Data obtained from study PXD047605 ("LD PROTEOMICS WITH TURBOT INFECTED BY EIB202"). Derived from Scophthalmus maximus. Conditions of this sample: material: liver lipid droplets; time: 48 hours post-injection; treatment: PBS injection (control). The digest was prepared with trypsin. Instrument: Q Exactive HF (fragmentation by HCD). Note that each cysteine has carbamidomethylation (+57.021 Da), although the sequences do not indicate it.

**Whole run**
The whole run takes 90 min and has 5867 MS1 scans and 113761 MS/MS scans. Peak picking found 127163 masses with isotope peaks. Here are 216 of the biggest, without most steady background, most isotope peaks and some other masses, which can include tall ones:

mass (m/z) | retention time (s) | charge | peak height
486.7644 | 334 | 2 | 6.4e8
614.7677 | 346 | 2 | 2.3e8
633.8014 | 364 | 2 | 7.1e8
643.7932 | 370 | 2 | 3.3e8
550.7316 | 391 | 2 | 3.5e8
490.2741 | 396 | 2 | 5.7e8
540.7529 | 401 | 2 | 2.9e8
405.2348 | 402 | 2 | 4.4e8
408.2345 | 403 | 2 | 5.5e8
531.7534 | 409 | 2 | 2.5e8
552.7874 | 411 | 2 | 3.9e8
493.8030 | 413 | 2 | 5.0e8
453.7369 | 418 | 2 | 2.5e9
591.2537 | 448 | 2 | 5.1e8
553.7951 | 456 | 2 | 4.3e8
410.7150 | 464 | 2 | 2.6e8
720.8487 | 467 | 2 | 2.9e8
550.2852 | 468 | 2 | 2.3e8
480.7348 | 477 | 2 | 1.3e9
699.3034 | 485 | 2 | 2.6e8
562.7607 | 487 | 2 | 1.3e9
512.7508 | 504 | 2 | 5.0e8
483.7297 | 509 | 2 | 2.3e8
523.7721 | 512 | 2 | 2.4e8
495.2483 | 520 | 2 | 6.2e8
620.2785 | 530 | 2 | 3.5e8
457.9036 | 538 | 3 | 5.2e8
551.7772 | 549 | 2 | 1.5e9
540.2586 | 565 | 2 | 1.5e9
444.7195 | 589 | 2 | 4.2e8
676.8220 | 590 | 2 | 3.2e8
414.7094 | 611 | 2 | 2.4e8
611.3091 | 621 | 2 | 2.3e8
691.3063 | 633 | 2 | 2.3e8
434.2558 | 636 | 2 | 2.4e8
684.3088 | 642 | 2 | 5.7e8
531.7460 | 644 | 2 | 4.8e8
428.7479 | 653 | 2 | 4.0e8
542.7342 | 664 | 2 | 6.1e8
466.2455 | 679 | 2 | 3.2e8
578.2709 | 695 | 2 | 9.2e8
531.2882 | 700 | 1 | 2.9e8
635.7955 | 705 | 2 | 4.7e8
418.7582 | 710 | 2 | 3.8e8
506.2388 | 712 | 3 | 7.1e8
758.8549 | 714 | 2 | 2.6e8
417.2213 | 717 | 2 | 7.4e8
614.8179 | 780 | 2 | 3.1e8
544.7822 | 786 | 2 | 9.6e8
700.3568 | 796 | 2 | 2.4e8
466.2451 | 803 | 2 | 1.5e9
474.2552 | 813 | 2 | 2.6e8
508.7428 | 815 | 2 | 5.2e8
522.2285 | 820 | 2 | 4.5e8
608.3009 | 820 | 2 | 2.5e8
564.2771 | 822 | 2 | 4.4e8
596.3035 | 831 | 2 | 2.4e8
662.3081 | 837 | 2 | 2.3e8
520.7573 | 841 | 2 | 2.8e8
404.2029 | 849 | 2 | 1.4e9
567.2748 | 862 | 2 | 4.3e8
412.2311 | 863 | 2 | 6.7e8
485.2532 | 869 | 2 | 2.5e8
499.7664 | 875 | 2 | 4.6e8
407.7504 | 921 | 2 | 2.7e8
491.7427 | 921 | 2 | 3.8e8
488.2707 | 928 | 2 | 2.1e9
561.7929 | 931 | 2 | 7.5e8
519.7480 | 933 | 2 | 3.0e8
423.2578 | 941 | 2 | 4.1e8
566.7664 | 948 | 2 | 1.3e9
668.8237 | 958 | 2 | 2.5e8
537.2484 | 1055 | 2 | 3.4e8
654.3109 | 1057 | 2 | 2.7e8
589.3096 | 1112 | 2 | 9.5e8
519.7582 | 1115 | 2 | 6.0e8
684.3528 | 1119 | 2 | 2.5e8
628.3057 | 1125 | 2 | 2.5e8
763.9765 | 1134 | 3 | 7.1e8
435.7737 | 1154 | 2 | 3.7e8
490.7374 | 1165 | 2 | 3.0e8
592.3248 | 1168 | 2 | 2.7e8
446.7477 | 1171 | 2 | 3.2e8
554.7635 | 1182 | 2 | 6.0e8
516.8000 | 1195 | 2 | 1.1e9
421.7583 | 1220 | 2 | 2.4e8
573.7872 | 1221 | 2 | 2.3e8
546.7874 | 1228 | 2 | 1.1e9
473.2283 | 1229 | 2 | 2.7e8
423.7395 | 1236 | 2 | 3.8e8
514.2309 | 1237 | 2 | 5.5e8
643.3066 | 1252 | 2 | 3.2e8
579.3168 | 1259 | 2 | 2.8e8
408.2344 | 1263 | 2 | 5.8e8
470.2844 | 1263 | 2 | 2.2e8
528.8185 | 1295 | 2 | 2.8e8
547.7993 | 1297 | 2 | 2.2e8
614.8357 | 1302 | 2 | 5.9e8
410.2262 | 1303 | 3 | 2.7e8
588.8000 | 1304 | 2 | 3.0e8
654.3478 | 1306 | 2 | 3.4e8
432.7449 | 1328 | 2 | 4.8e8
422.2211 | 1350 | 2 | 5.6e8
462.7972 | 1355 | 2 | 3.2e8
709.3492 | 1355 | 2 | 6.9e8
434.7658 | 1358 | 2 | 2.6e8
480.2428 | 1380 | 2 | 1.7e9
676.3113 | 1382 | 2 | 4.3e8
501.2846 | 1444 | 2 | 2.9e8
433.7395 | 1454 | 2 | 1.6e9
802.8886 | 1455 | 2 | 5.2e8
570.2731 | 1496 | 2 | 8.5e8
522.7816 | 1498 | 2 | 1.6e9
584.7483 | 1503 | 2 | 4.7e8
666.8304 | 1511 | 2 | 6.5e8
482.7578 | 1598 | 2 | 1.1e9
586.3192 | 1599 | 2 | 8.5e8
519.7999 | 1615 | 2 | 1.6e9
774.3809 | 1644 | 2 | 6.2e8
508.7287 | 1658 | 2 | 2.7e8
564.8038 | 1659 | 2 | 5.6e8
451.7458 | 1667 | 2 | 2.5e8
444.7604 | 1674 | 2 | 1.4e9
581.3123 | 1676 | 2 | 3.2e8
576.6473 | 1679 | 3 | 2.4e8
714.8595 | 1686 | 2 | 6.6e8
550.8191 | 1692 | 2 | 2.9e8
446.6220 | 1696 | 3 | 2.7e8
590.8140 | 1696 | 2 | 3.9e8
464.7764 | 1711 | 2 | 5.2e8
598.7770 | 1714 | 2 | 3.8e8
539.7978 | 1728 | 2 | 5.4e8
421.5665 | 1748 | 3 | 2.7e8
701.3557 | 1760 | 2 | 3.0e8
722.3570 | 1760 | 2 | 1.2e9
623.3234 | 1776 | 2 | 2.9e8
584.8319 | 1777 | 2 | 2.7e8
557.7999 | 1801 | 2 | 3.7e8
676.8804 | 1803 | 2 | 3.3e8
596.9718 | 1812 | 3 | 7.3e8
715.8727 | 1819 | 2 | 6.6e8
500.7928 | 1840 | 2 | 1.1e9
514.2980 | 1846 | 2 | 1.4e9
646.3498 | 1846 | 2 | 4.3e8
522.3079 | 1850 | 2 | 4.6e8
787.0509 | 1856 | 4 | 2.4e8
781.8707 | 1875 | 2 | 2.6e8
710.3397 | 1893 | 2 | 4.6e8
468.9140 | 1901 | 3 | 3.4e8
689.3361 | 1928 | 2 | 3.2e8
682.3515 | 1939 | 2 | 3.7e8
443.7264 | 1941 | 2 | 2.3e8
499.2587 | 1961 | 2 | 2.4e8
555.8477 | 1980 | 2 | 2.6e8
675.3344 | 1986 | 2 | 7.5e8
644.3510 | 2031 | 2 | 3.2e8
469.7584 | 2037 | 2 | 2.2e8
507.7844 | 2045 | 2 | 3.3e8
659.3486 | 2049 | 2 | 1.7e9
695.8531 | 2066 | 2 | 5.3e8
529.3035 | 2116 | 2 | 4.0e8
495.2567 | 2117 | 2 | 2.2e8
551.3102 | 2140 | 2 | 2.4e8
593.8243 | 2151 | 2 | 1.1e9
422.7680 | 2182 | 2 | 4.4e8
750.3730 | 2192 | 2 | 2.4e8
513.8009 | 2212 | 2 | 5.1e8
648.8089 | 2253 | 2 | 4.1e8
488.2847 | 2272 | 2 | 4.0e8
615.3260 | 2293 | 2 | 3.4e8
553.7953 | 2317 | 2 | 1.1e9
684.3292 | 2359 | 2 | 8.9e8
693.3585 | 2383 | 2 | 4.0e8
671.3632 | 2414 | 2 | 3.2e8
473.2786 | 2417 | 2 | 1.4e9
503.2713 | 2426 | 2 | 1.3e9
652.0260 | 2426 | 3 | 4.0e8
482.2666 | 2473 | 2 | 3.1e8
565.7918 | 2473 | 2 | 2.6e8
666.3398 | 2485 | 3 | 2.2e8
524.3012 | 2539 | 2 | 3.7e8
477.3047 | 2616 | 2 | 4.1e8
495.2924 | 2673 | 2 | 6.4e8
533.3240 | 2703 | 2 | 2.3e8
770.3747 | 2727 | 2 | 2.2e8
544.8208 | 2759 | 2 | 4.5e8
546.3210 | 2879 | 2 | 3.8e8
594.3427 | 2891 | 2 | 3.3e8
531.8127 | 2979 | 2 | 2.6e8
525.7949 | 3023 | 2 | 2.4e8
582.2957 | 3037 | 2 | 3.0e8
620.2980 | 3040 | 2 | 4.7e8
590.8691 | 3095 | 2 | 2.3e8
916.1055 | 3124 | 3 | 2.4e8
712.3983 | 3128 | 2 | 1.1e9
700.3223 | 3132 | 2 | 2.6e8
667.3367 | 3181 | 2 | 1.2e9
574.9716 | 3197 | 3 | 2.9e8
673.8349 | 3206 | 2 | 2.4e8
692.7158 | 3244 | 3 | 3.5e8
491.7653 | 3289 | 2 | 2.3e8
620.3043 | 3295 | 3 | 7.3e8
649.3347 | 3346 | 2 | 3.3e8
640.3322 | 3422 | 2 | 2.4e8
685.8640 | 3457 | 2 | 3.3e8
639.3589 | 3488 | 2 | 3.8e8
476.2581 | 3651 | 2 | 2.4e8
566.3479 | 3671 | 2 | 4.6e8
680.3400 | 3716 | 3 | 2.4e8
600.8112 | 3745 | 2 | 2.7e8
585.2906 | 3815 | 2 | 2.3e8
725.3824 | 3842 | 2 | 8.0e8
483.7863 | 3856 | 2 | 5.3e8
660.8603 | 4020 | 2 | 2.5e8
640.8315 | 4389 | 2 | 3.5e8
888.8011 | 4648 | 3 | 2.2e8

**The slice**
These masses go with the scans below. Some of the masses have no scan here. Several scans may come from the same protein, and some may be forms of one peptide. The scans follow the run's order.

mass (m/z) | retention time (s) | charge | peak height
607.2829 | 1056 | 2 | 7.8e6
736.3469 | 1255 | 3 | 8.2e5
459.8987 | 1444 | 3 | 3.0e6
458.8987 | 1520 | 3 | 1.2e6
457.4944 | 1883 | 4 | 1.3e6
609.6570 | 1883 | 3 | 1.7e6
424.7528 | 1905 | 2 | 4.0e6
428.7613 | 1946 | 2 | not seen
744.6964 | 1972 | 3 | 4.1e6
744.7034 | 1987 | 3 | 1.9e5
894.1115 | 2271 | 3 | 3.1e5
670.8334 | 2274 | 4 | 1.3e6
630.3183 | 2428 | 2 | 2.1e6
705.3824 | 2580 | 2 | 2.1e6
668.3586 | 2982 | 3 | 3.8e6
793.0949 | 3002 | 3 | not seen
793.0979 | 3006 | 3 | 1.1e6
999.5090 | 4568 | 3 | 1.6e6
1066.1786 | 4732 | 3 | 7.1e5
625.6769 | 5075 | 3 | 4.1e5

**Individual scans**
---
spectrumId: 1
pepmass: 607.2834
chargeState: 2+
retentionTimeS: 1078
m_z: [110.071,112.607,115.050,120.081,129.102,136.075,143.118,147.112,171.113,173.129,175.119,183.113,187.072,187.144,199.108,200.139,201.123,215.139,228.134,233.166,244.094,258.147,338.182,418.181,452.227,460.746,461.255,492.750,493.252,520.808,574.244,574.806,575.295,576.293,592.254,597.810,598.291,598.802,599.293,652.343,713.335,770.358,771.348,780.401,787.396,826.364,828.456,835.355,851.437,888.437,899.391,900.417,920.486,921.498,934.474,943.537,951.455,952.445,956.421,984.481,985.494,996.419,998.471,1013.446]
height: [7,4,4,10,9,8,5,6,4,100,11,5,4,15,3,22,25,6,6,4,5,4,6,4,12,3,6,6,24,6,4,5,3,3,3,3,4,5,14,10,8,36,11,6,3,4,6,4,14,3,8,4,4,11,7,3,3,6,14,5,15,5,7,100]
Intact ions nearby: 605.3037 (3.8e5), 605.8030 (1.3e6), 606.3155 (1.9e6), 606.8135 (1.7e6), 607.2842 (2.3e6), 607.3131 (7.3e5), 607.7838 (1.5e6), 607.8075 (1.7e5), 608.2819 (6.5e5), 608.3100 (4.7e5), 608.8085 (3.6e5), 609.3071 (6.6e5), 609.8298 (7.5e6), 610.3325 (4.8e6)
Ion assignments: y(1)+ 175.119; y(2)+ 338.182; y(3)+ 452.227; y(4)+ 599.293; y(5)+ 713.335; y(6)+ 770.358; y(7)+ 899.391; y(8)+ 956.421; y(9)+ 1013.446; b(2)+ 201.123; b(3)+ 258.147; y(9)-NH3+ 996.419; b(2)-H2O+ 183.113; a(2)+ 173.129; int(GG) 115.050; int(LG-CO) 143.118; int(LG) 171.113; int(GE) 187.072; int(LGG) 228.134; int(GGE) 244.094; F immonium 120.081; Y immonium 136.075
Best candidate: SLGGEGNFNYR
Match confidence: 99%
Source protein: Putative dysferlin (SMAX5B_007069, A0A2U9B0I7)

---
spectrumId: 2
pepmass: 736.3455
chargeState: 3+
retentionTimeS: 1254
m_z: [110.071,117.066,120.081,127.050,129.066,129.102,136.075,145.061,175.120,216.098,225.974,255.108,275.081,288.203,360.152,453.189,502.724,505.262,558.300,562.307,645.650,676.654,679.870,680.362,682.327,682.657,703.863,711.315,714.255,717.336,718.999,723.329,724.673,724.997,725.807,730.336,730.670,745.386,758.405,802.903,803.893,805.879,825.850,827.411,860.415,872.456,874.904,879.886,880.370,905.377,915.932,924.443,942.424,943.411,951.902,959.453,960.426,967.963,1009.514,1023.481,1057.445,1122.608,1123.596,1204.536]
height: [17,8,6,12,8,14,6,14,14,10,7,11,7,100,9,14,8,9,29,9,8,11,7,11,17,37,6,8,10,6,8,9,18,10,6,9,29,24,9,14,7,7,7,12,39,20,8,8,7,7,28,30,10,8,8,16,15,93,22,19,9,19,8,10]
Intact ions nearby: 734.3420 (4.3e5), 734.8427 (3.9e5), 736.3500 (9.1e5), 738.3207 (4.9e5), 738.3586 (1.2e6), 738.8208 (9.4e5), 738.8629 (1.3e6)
Ion assignments: y(1)+ 175.120; y(2)+ 288.203; y(6)+ 758.405; y(7)+ 872.456; y(8)+ 1009.514; y(8)++ 505.262; y(9)+ 1122.608; y(11)++ 679.870; y(12)++ 745.386; y(13)++ 802.903; y(14)++ 860.415; y(15)++ 924.443; y(16)++ 967.963; y(18)+++ 717.336; b(2)+ 145.061; b(4)+ 360.152; b(17)++ 960.426; y(15)-NH3++ 915.932; y(16)-NH3++ 959.453; y(17)-NH3++ 1023.481; b(2)-H2O+ 127.050; b(3)-H2O+ 255.108; b(17)-NH3++ 951.902; a(2)+ 117.066; p-H2O+++ 730.336; p-NH3+++ 730.670; int(SQ) 216.098; H immonium 110.071
Best candidate: GSQSQDDMHVIHNNQLDLR
Match confidence: 99%
Source protein: Fringe-like glycosyltransferase domain-containing protein (F2P81_016770, A0A6A4SBM3)

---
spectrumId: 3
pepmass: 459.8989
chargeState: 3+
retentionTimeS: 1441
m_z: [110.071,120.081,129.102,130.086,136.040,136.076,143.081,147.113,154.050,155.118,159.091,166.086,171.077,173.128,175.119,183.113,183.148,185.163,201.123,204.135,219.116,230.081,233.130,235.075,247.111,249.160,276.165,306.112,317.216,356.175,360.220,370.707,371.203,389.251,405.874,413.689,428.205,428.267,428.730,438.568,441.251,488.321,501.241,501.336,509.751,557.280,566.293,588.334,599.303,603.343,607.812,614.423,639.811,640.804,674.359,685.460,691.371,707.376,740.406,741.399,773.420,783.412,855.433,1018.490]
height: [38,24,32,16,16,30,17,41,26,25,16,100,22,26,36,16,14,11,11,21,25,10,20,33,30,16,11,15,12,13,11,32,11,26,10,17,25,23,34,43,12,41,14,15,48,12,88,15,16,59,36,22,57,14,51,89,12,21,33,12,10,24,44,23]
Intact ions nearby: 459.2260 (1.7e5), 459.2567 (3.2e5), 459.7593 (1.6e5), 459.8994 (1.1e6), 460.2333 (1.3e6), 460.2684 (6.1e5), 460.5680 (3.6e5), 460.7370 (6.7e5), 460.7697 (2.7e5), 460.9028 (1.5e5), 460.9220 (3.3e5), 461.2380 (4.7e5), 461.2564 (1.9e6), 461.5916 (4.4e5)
Ion assignments: y(1)+ 175.119; y(2)+ 276.165; y(3)+ 389.251; y(4)+ 488.321; y(5)+ 603.343; y(6)+ 740.406; y(6)++ 370.707; y(7)+ 855.433; y(8)+ 1018.490; y(8)++ 509.751; y(9)++ 566.293; y(10)++ 639.811; b(2)+ 247.111; y(8)-NH3++ 501.241; y(10)-CH4SO++ 607.812; b(2)-CH4SO+ 183.113; a(2)+ 219.116; p-CH4SO+++ 438.568; H immonium 110.071; Y immonium 136.076
Best candidate: VM[Oxidation]LYDHDVLTR
Match confidence: 99%
Source protein: Putative dysferlin (SMAX5B_007069, A0A2U9B0I7)
Probably mixed in: SM[Oxidation]ALAIAVK, 2+, precursor 460.27. Ions: y(1)+ 147.113; b(2)+ 235.075; b(3)+ 306.112; y(3)+ 317.216; y(5)+ 501.336; y(6)+ 614.423; y(7)+ 685.460; b(8)+ 773.420

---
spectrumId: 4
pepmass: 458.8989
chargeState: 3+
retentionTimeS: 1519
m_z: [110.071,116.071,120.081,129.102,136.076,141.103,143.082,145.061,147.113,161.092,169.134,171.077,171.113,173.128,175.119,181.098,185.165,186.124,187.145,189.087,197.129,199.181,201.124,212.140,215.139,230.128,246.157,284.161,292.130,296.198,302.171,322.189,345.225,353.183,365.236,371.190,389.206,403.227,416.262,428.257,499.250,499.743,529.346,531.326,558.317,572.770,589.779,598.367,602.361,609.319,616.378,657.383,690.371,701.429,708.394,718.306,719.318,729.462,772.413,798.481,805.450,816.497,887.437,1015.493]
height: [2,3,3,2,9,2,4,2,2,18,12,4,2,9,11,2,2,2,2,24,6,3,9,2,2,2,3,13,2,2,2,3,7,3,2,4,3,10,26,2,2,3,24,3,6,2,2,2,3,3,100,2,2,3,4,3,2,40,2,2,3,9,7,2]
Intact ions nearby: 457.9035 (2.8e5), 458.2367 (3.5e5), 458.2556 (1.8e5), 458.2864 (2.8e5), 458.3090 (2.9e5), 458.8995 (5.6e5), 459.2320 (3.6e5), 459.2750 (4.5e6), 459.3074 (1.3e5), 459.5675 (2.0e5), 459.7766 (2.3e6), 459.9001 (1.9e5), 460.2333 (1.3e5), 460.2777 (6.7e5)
Ion assignments: y(1)+ 175.119; y(2)+ 322.189; y(3)++ 230.128; y(4)+ 558.317; y(5)+ 657.383; y(6)+ 772.413; y(7)+ 887.437; y(8)+ 1015.493; y(9)++ 589.779; b(2)+ 197.129; b(6)+ 718.306; y(8)-H2O++ 499.250; y(8)-NH3++ 499.743; a(2)+ 169.134; H immonium 110.071; F immonium 120.081; Y immonium 136.076
Best candidate: PVYQDDVVHFR
Match confidence: 99%
Source protein: Putative dysferlin (SMAX5B_007069, A0A2U9B0I7)

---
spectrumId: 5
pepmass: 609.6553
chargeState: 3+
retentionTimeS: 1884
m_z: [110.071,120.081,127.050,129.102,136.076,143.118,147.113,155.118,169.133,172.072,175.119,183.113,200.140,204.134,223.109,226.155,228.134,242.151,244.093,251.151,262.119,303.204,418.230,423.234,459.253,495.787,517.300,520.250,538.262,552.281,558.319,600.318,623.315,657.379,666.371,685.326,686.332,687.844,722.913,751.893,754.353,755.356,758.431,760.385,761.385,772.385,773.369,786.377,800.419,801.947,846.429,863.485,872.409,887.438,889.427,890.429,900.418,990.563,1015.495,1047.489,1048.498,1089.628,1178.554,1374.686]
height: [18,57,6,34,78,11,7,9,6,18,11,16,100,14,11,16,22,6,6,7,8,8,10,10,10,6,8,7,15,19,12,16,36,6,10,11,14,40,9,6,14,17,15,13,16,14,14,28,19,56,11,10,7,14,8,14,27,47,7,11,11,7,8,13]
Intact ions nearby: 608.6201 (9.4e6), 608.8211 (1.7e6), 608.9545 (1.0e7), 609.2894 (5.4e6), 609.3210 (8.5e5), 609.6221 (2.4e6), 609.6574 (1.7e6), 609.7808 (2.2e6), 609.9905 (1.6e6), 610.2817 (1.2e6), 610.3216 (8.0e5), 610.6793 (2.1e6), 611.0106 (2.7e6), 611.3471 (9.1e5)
Against scan 4, the neutral mass is about 452.27 Da heavier. The peaks in common include scan 4's y(1)+, y(4)+, y(5)+, y(7)+ and y(8)+.
Ion assignments: y(1)+ 175.119; y(3)+ 459.253; y(4)+ 558.319; y(5)+ 657.379; y(7)+ 887.438; y(8)+ 1015.495; y(9)+ 1178.554; y(11)+ 1374.686; y(11)++ 687.844; y(12)++ 751.893; y(13)++ 800.419; b(2)+ 228.134; a(2)+ 200.140; H immonium 110.071; F immonium 120.081; Y immonium 136.076
Best candidate: NLPKPVYQDDVVHFR
Match confidence: 99%
Source protein: Putative dysferlin (SMAX5B_007069, A0A2U9B0I7)
Probably mixed in: HIDTAFSYENEVDVGK, 3+, precursor 608.62. Ions: y(1)+ 147.113; y(2)+ 204.134; b(2)+ 251.151; y(3)+ 303.204; y(4)+ 418.230; y(5)+ 517.300; b(5)+ 538.262; b(6)+ 685.326; y(7)+ 760.385; y(8)+ 889.427

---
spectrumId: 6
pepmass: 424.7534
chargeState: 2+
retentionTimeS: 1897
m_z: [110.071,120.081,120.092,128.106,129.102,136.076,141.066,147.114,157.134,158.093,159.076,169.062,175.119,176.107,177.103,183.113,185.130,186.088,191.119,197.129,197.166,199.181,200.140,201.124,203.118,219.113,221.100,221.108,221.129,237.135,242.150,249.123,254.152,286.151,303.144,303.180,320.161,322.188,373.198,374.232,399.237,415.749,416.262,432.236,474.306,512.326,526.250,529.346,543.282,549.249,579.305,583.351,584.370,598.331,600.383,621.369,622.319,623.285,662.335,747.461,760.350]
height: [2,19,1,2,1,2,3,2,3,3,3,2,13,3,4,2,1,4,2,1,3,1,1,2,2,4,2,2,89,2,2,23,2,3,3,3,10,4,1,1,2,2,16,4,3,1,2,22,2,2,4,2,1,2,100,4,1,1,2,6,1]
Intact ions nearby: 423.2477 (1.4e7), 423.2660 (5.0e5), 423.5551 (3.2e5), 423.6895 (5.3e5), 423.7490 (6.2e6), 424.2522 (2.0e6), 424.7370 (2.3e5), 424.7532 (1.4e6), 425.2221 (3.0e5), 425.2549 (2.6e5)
Ion assignments: y(1)+ 175.119; y(2)+ 303.180; y(3)+ 416.262; y(4)+ 529.346; y(5)+ 600.383; y(6)++ 374.232; b(2)+ 249.123; b(3)+ 320.161; y(1)-NH3+ 158.093; y(2)-NH3+ 286.151; y(3)-NH3+ 399.237; y(5)-NH3+ 583.351; a(2)+ 221.129; p-H2O++ 415.749; int(AI-CO) 157.134; int(AI) 185.130; int(FA-CO) 191.119; int(FA) 219.113; int(LQ) 242.150; F immonium 120.081
Best candidate: TFAILQR
Match confidence: 99%
Source protein: Fringe-like glycosyltransferase domain-containing protein (F2P81_016770, A0A6A4SBM3)

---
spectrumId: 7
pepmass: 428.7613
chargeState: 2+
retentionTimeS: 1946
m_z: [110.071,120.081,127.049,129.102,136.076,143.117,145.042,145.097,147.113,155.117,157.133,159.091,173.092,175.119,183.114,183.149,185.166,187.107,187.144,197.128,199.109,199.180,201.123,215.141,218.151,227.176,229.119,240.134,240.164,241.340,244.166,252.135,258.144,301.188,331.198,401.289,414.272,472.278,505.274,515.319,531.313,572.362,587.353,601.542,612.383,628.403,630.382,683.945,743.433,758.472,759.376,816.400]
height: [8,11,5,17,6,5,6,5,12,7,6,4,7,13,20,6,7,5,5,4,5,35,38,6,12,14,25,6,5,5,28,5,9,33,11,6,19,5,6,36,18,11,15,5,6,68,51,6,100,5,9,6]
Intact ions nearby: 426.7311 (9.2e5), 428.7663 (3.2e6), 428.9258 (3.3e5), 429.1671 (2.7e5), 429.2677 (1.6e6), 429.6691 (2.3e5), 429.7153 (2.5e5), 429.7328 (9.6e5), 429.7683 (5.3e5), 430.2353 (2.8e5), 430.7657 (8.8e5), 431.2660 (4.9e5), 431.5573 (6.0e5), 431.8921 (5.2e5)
Ion assignments: y(1)+ 147.113; y(2)+ 244.166; y(3)+ 301.188; y(4)+ 414.272; y(5)+ 515.319; y(6)+ 628.403; y(7)+ 743.433; b(2)+ 229.119; y(1)-H2O+ 129.102; a(2)+ 201.123; int(IT-CO) 187.144; int(IT-H2O) 197.128; int(IT) 215.141
Best candidate: LDITIGPK
Match confidence: 99%
Source protein: AP-3 complex subunit mu-1 (AP3M1, A0A8D2ZVY3)

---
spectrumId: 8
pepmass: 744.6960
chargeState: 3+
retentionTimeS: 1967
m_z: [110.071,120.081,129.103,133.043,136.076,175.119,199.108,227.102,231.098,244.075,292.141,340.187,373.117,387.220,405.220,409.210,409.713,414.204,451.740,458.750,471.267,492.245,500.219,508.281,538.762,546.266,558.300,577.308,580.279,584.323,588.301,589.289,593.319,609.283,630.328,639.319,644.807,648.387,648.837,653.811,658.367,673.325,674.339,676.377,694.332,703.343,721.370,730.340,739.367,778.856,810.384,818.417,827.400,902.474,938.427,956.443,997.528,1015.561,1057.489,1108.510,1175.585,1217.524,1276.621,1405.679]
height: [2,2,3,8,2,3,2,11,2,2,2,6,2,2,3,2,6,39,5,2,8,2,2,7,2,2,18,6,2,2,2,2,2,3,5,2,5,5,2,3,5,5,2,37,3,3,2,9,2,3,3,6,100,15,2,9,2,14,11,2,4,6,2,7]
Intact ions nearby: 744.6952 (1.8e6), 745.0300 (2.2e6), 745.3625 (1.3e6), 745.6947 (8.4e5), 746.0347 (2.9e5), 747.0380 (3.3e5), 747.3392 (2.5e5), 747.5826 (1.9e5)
Ion assignments: y(1)+ 175.119; y(4)+ 471.267; y(5)+ 558.300; y(6)+ 673.325; y(7)+ 730.340; y(8)+ 827.400; y(8)++ 414.204; y(9)+ 956.443; y(10)+ 1057.489; y(11)+ 1217.524; y(14)++ 778.856; b(3)+ 292.141; b(4)+ 405.220; b(6)+ 577.308; b(7)+ 676.377; b(8)++ 387.220; b(9)+ 902.474; b(9)++ 451.740; b(10)+ 1015.561; b(10)++ 508.281; b(11)+ 1175.585; b(11)++ 588.301; b(12)+ 1276.621; b(13)+ 1405.679; b(13)++ 703.343; y(8)-NH3+ 810.384; y(9)-H2O+ 938.427; b(7)-H2O+ 658.367; b(13)-H2O++ 694.332; a(7)+ 648.387; int(PE-CO) 199.108; int(PE) 227.102; int(TE) 231.098; int(PEL) 340.187; int(PELC) 500.219; H immonium 110.071; C(cam) immonium 133.043
Best candidate: GPHLTAVPELCTEPGDSPQAR
Match confidence: 99%
Source protein: Fringe-like glycosyltransferase domain-containing protein (F2P81_016770, A0A6A4SBM3)

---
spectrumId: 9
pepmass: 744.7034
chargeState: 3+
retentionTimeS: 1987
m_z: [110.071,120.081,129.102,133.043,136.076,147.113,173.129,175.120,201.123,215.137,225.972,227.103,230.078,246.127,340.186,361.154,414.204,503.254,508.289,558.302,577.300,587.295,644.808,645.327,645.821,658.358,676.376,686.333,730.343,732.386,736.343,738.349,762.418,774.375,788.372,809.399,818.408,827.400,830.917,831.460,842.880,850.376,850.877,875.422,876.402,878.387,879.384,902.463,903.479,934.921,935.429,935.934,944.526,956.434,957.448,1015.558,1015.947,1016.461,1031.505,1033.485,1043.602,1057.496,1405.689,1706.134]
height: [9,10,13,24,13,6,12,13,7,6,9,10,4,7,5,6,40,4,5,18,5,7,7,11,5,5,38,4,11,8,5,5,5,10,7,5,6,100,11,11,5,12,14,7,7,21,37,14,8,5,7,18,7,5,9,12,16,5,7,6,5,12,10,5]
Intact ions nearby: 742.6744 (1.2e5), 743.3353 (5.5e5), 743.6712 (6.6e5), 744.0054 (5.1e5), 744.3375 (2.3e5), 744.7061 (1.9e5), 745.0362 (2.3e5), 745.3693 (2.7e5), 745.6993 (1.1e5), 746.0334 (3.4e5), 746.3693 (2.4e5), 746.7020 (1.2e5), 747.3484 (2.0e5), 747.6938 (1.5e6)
The same precursor as scan 8 and at about the same time. Shared peaks include that scan's b(13)+, y(1)+, y(5)+, y(7)+, y(8)+, y(8)++, y(9)+ and y(10)+.
Ion assignments: y(1)+ 175.120; y(5)+ 558.302; y(7)+ 730.343; y(8)+ 827.400; y(8)++ 414.204; y(9)+ 956.434; y(10)+ 1057.496; b(6)+ 577.300; b(7)+ 676.376; b(9)+ 902.463; b(10)+ 1015.558; b(10)++ 508.289; b(13)+ 1405.689; y(8)-H2O+ 809.399; b(7)-H2O+ 658.358; int(LT) 215.137; int(PE) 227.103; int(PEL) 340.186; H immonium 110.071; C(cam) immonium 133.043
Best candidate: GPHLTAVPELCTEPGDSPQAR
Match confidence: 90%
Source protein: Fringe-like glycosyltransferase domain-containing protein (F2P81_016770, A0A6A4SBM3)

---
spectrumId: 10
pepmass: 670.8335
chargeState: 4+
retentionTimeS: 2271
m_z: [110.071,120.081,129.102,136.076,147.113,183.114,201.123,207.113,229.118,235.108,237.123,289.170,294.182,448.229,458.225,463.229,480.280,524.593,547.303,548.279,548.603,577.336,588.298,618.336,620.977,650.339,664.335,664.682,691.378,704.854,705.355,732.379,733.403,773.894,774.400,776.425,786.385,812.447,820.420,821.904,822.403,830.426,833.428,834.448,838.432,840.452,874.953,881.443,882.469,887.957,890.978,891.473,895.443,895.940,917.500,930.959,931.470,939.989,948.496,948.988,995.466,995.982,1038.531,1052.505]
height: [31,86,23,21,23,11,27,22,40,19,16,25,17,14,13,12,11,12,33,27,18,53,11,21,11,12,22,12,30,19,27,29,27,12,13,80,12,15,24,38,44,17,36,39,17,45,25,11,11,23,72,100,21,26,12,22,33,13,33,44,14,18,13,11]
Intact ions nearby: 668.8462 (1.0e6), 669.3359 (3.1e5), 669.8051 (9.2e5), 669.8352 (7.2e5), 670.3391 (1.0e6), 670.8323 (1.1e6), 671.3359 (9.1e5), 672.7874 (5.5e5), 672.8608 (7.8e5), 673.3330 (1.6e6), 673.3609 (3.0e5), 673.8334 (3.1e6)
Ion assignments: y(1)+ 147.113; y(2)+ 294.182; y(4)+ 480.280; y(5)+ 577.336; y(5)++ 289.170; y(6)+ 691.378; y(7)+ 820.420; y(8)+ 891.473; y(9)+ 1038.531; y(12)++ 705.355; y(14)++ 830.426; b(4)+ 463.229; b(12)++ 704.854; b(13)++ 786.385; b(13)+++ 524.593; b(14)++ 821.904; b(14)+++ 548.279; b(15)++ 895.443; b(16)++ 930.959; b(16)+++ 620.977; b(17)++ 995.466; b(18)++ 1052.505; y(1)-H2O+ 129.102; int(YA-CO) 207.113; int(YA) 235.108; H immonium 110.071; F immonium 120.081; Y immonium 136.076; b(14)++ 13C 822.403; b(15)++ 13C 895.940
Best candidate: PLHDQESTIIHHYAFAENPSVFK
Match confidence: 99%
Source protein: Fringe-like glycosyltransferase domain-containing protein (F2P81_016770, A0A6A4SBM3)

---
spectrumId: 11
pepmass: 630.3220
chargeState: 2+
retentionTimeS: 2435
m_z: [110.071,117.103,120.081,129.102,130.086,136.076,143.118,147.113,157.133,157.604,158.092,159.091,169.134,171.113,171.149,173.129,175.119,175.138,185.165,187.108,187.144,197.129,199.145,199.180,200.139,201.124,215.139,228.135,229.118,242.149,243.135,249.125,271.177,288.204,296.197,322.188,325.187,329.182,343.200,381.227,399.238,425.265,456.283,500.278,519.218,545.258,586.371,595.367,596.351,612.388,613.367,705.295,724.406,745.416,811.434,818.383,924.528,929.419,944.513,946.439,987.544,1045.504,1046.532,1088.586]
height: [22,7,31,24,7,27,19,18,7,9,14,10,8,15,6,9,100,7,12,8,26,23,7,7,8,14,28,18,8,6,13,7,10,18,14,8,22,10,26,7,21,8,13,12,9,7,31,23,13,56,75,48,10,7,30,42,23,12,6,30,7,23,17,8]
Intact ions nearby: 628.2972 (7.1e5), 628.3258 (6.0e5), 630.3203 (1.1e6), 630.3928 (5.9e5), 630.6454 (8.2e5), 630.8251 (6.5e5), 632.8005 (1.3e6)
Ion assignments: y(1)+ 175.119; y(4)+ 519.218; y(5)+ 705.295; y(6)+ 818.383; y(7)+ 946.439; y(8)+ 1045.504; b(2)+ 215.139; y(1)-NH3+ 158.092; y(7)-NH3+ 929.419; b(2)-H2O+ 197.129; b(3)-H2O+ 296.197; b(6)-NH3+ 724.406; a(2)+ 187.144; int(TVQ) 329.182; W immonium 159.091
Best candidate: LTVQIWDNDR
Match confidence: 99%
Source protein: Putative dysferlin (SMAX5B_007069, A0A2U9B0I7)
Probably mixed in: IGGM[Oxidation]QM[Oxidation]DTVLSEGLHLR, 3+, precursor 630.31. Ions: b(2)+ 171.113; b(3)+ 228.135; y(2)+ 288.204; y(3)+ 425.265; y(5)+ 595.367; y(8)+ 924.528

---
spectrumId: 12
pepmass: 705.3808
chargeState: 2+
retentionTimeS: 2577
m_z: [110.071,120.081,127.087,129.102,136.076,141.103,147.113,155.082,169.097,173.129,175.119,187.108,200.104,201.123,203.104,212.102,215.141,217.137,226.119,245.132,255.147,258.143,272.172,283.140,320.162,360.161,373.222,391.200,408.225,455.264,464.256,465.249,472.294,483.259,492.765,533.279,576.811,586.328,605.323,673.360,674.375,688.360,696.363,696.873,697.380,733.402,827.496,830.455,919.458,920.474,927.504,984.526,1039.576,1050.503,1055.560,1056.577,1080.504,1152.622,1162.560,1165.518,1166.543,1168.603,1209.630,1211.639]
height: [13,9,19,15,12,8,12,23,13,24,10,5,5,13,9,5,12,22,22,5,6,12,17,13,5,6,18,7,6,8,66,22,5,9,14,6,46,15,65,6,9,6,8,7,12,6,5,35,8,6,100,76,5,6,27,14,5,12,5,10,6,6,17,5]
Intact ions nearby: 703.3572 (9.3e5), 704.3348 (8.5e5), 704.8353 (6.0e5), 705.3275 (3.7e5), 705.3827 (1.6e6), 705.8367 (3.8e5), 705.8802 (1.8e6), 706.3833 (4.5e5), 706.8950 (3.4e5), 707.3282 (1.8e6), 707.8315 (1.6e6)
Ion assignments: y(1)+ 175.119; y(2)+ 272.172; y(3)+ 373.222; y(4)+ 472.294; y(5)+ 586.328; y(6)+ 733.402; y(7)+ 830.455; y(8)+ 927.504; y(8)++ 464.256; y(9)+ 984.526; y(9)++ 492.765; y(10)+ 1055.560; y(11)+ 1152.622; y(11)++ 576.811; y(12)+ 1209.630; y(12)++ 605.323; b(2)+ 201.123; b(3)+ 258.143; b(6)+ 483.259; y(2)-NH3+ 255.147; y(4)-NH3+ 455.264; b(5)-H2O+ 408.225; b(6)-H2O+ 465.249; b(10)-H2O+ 920.474; a(2)+ 173.129; p-H2O++ 696.363; p-NH3++ 696.873; int(GP-CO) 127.087; int(PA-CO) 141.103; int(GP) 155.082; int(PA) 169.097; int(GPA) 226.119; int(GPAG) 283.140; F immonium 120.081; p-NH3++ 13C 697.380
Best candidate: SLGPAGPPFNVTPR
Match confidence: 99%
Source protein: Putative dysferlin (SMAX5B_007069, A0A2U9B0I7)

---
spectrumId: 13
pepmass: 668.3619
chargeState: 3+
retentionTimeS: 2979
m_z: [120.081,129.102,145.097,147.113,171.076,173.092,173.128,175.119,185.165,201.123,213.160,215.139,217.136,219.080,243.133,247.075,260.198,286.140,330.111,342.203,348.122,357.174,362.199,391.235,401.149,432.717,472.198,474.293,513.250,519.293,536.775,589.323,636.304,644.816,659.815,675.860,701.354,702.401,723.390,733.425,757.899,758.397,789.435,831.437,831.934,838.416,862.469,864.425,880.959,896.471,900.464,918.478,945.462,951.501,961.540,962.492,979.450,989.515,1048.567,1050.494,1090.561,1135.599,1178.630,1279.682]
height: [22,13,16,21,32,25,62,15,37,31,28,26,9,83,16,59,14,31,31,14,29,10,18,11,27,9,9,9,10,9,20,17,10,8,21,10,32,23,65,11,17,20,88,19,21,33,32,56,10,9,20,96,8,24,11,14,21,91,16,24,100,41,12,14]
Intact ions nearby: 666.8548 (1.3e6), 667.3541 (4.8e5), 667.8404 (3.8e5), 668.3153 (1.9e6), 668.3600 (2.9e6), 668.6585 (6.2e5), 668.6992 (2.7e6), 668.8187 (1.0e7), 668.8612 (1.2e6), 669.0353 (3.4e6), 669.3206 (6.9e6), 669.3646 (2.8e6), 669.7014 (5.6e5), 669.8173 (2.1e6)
Ion assignments: y(1)+ 175.119; y(7)+ 945.462; y(10)++ 644.816; y(11)++ 701.354; y(12)++ 757.899; y(13)++ 831.437; y(14)++ 880.959; b(2)+ 243.133; b(3)+ 342.203; y(10)-NH3++ 636.304; a(2)+ 215.139; F immonium 120.081; y(12)++ 13C 758.397; y(13)++ 13C 831.934
Best candidate: EIVFIIQSQSHYFHVR
Match confidence: 90%
Source protein: Fringe-like glycosyltransferase domain-containing protein (F2P81_016770, A0A6A4SBM3)
Probably mixed in: DMTAESLDDVLK, 2+, precursor 668.82. Ions: y(1)+ 147.113; b(2)+ 247.075; y(2)+ 260.198; b(3)+ 348.122; y(4)+ 474.293; y(5)+ 589.323; y(6)+ 702.401; y(7)+ 789.435; y(8)+ 918.478; y(9)+ 989.515; y(10)+ 1090.561

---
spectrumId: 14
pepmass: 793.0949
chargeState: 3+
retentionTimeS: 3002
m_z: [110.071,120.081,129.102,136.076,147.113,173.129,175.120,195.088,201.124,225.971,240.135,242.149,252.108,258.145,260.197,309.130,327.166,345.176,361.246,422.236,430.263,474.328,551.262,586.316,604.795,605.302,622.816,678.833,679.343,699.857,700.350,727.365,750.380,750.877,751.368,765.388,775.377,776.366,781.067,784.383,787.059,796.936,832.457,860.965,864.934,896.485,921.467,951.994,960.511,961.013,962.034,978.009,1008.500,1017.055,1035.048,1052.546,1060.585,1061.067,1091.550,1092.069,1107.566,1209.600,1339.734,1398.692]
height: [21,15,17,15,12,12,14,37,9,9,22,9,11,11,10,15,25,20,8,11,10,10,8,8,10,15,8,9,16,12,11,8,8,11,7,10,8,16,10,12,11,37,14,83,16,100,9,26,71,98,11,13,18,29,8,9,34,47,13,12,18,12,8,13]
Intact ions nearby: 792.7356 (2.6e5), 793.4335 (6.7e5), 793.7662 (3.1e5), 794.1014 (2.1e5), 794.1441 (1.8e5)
Ion assignments: y(1)+ 147.113; y(2)+ 260.197; y(3)+ 361.246; y(4)+ 474.328; y(14)++ 796.936; y(15)++ 832.457; y(16)++ 860.965; y(17)++ 896.485; y(18)++ 960.511; y(19)++ 1017.055; b(3)+ 258.145; b(4)+ 345.176; b(6)+ 586.316; y(1)-H2O+ 129.102; y(18)-NH3++ 951.994; b(3)-H2O+ 240.135; b(4)-H2O+ 327.166; b(22)-NH3++ 1107.566; int(SL-CO) 173.129; int(SL) 201.124; int(LQ) 242.149; y(18)++ 13C 961.013
Best candidate: GSLSLQAGAPRPEENPALDITLK
Match confidence: 99%
Source protein: AP-3 complex subunit mu-1 (AP3M1, A0A8D2ZVY3)

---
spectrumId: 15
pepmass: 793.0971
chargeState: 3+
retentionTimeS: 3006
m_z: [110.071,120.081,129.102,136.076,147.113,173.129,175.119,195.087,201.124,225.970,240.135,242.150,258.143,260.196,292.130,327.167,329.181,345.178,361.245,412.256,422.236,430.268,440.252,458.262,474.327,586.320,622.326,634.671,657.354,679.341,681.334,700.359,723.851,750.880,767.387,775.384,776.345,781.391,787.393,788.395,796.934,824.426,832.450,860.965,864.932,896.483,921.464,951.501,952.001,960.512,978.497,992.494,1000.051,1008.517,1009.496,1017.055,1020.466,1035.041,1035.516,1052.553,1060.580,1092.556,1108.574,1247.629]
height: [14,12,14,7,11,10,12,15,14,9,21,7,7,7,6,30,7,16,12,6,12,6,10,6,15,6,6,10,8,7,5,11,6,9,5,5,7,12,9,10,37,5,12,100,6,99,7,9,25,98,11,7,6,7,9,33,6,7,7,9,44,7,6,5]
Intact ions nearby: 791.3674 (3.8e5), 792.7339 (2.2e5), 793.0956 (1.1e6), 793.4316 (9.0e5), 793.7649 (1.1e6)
Same precursor as scan 14 and at about the same time. Shared peaks include scan 14's y(3)+, y(4)+, y(14)++, y(15)++, y(16)++, y(17)++, y(18)++ and y(19)++.
Ion assignments: y(1)+ 147.113; y(2)+ 260.196; y(3)+ 361.245; y(4)+ 474.327; y(14)++ 796.934; y(15)++ 832.450; y(16)++ 860.965; y(17)++ 896.483; y(18)++ 960.512; y(19)++ 1017.055; y(20)++ 1060.580; b(3)+ 258.143; b(4)+ 345.178; b(5)+ 458.262; b(6)+ 586.320; b(7)+ 657.354; y(1)-H2O+ 129.102; y(18)-H2O++ 951.501; y(18)-NH3++ 952.001; b(3)-H2O+ 240.135; b(4)-H2O+ 327.167; b(5)-H2O+ 440.252; b(13)-NH3+ 1247.629; a(5)+ 430.268; int(SL-CO) 173.129; int(SL) 201.124; int(LQ) 242.150; int(SLQ) 329.181
Best candidate: GSLSLQAGAPRPEENPALDITLK
Match confidence: 99%
Source protein: AP-3 complex subunit mu-1 (AP3M1, A0A8D2ZVY3)

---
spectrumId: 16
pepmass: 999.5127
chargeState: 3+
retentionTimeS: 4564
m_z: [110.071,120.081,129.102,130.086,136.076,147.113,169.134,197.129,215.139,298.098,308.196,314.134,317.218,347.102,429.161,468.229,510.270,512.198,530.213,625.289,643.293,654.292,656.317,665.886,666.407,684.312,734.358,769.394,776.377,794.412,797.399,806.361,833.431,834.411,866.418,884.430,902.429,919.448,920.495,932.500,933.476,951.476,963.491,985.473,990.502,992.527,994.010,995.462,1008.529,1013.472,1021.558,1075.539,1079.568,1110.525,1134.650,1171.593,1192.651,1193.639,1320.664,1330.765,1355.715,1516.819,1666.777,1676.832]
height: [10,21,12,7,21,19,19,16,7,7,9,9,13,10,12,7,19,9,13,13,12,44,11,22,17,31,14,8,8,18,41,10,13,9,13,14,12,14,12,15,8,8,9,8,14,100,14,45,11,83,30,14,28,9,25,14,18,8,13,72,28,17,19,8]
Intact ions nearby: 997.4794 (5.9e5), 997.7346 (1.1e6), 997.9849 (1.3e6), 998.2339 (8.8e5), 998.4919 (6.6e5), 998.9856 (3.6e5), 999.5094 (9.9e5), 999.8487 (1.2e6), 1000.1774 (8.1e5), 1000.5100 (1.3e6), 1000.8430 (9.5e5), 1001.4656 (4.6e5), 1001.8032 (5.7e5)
Ion assignments: y(1)+ 147.113; y(3)+ 317.218; y(9)+ 1021.558; y(10)+ 1134.650; y(12)+ 1330.765; y(12)++ 665.886; y(14)+ 1516.819; y(18)++ 992.527; b(2)+ 298.098; b(6)+ 684.312; b(7)+ 797.399; b(8)+ 884.430; b(9)+ 1013.472; b(10)+ 1110.525; b(12)+ 1320.664; y(1)-H2O+ 129.102; y(1)-NH3+ 130.086; b(8)-H2O+ 866.418; b(9)-H2O+ 995.462; a(6)+ 656.317; a(9)+ 985.473; int(PV-CO) 169.134; int(PV) 197.129; int(TL) 215.139; int(PPL) 308.196; int(SEP) 314.134; int(CGE) 347.102; int(PPLC) 468.229; int(PPLCGE) 654.292; H immonium 110.071; F immonium 120.081
Best candidate: HCATTLISEPPLCGEPVITEDIFVAVK
Match confidence: 99%
Source protein: Fringe-like glycosyltransferase domain-containing protein (F2P81_016770, A0A6A4SBM3)

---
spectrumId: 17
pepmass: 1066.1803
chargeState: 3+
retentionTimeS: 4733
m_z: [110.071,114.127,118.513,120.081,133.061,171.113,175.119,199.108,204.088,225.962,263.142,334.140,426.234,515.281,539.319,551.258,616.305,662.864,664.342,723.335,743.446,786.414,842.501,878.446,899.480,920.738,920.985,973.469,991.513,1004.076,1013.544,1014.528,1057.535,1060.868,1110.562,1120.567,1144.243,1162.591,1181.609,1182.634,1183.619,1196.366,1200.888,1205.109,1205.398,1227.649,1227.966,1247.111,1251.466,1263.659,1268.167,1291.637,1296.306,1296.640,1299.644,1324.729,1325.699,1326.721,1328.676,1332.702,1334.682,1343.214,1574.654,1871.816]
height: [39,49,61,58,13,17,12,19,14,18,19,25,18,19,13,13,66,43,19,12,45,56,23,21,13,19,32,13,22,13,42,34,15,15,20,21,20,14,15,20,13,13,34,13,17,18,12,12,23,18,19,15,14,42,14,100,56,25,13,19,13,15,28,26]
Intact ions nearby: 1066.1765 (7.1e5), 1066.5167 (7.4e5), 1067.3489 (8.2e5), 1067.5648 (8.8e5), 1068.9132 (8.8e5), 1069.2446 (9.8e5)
Ion assignments: y(1)+ 175.119; y(5)+ 616.305; y(7)+ 786.414; y(8)+ 899.480; y(9)+ 1013.544; y(11)+ 1227.649; y(12)+ 1324.729; y(12)++ 662.864; b(3)+ 334.140; b(6)+ 723.335; b(13)+ 1574.654; b(16)+ 1871.816; int(PTIN) 426.234; int(PTINL) 539.319; H immonium 110.071; F immonium 120.081
Best candidate: DAFFLEYYSDHADPSIPTINLGIPNTER with an M+1 precursor
Match confidence: 90%
Source protein: Fringe-like glycosyltransferase domain-containing protein (F2P81_016770, A0A6A4SBM3)

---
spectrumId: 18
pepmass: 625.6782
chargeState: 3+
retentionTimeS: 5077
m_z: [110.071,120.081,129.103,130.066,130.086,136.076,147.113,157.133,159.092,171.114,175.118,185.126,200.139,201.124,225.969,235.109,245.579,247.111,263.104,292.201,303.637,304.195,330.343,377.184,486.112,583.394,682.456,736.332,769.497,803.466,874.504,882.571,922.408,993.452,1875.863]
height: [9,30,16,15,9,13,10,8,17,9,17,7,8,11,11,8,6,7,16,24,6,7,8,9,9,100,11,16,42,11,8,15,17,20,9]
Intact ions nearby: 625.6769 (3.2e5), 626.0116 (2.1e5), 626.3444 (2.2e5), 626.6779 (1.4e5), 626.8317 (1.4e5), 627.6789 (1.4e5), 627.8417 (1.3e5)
Ion assignments: y(1)+ 175.118; y(5)+ 583.394; y(5)++ 292.201; y(6)+ 682.456; y(7)+ 769.497; y(8)+ 882.571; b(7)+ 736.332; b(8)+ 922.408; b(9)+ 993.452; int(LS) 201.124; int(DF-CO) 235.109; int(DF) 263.104; F immonium 120.081; Y immonium 136.076; W immonium 159.092
Best candidate: YPDFAAAWALSVPLVVR
Match confidence: 90%
Source protein: Fringe-like glycosyltransferase domain-containing protein (F2P81_016770, A0A6A4SBM3)

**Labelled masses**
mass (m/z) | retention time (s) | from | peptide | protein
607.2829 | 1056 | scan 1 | SLGGEGNFNYR | Putative dysferlin (A0A2U9B0I7)
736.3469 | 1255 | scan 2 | GSQSQDDMHVIHNNQLDLR | Fringe-like glycosyltransferase domain-containing protein (A0A6A4SBM3)
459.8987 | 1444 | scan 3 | VM[Oxidation]LYDHDVLTR | Putative dysferlin (A0A2U9B0I7)
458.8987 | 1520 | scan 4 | PVYQDDVVHFR | Putative dysferlin (A0A2U9B0I7)
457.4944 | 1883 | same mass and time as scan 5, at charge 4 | NLPKPVYQDDVVHFR | Putative dysferlin (A0A2U9B0I7)
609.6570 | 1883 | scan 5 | NLPKPVYQDDVVHFR | Putative dysferlin (A0A2U9B0I7)
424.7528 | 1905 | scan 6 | TFAILQR | Fringe-like glycosyltransferase domain-containing protein (A0A6A4SBM3)
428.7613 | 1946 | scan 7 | LDITIGPK | AP3M1
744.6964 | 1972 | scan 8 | GPHLTAVPELCTEPGDSPQAR | Fringe-like glycosyltransferase domain-containing protein (A0A6A4SBM3)
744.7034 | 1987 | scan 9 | GPHLTAVPELCTEPGDSPQAR | Fringe-like glycosyltransferase domain-containing protein (A0A6A4SBM3)
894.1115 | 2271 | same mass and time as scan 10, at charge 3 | PLHDQESTIIHHYAFAENPSVFK | Fringe-like glycosyltransferase domain-containing protein (A0A6A4SBM3)
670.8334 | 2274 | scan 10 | PLHDQESTIIHHYAFAENPSVFK | Fringe-like glycosyltransferase domain-containing protein (A0A6A4SBM3)
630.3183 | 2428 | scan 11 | LTVQIWDNDR | Putative dysferlin (A0A2U9B0I7)
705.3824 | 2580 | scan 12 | SLGPAGPPFNVTPR | Putative dysferlin (A0A2U9B0I7)
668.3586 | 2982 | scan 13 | EIVFIIQSQSHYFHVR | Fringe-like glycosyltransferase domain-containing protein (A0A6A4SBM3)
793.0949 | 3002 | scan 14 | GSLSLQAGAPRPEENPALDITLK | AP3M1
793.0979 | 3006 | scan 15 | GSLSLQAGAPRPEENPALDITLK | AP3M1
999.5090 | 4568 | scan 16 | HCATTLISEPPLCGEPVITEDIFVAVK | Fringe-like glycosyltransferase domain-containing protein (A0A6A4SBM3)
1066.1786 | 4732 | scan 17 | DAFFLEYYSDHADPSIPTINLGIPNTER with an M+1 precursor | Fringe-like glycosyltransferase domain-containing protein (A0A6A4SBM3)
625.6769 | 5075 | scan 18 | YPDFAAAWALSVPLVVR | Fringe-like glycosyltransferase domain-containing protein (A0A6A4SBM3)

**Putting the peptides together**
- Scans 1, 3, 4, 5, 11 and 12: 6 peptides of Putative dysferlin (SMAX5B_007069, A0A2U9B0I7). These scans cover residues 1651-1661, 1716-1730, 1799-1812, 1866-1876 and 1912-1921 of its 2023 residues.
- Scans 2, 6, 8, 9, 10, 13, 16, 17 and 18: 8 peptides of Fringe-like glycosyltransferase domain-containing protein (F2P81_016770, A0A6A4SBM3). These scans cover residues 1103-1137, 1225-1264, 1296-1343, 1363-1390 and 1396-1402 of its 1577 residues.
- Scans 7, 14 and 15: 2 peptides of AP-3 complex subunit mu-1 (AP3M1, A0A8D2ZVY3). These scans cover residues 291-298 and 356-378 of its 423 residues.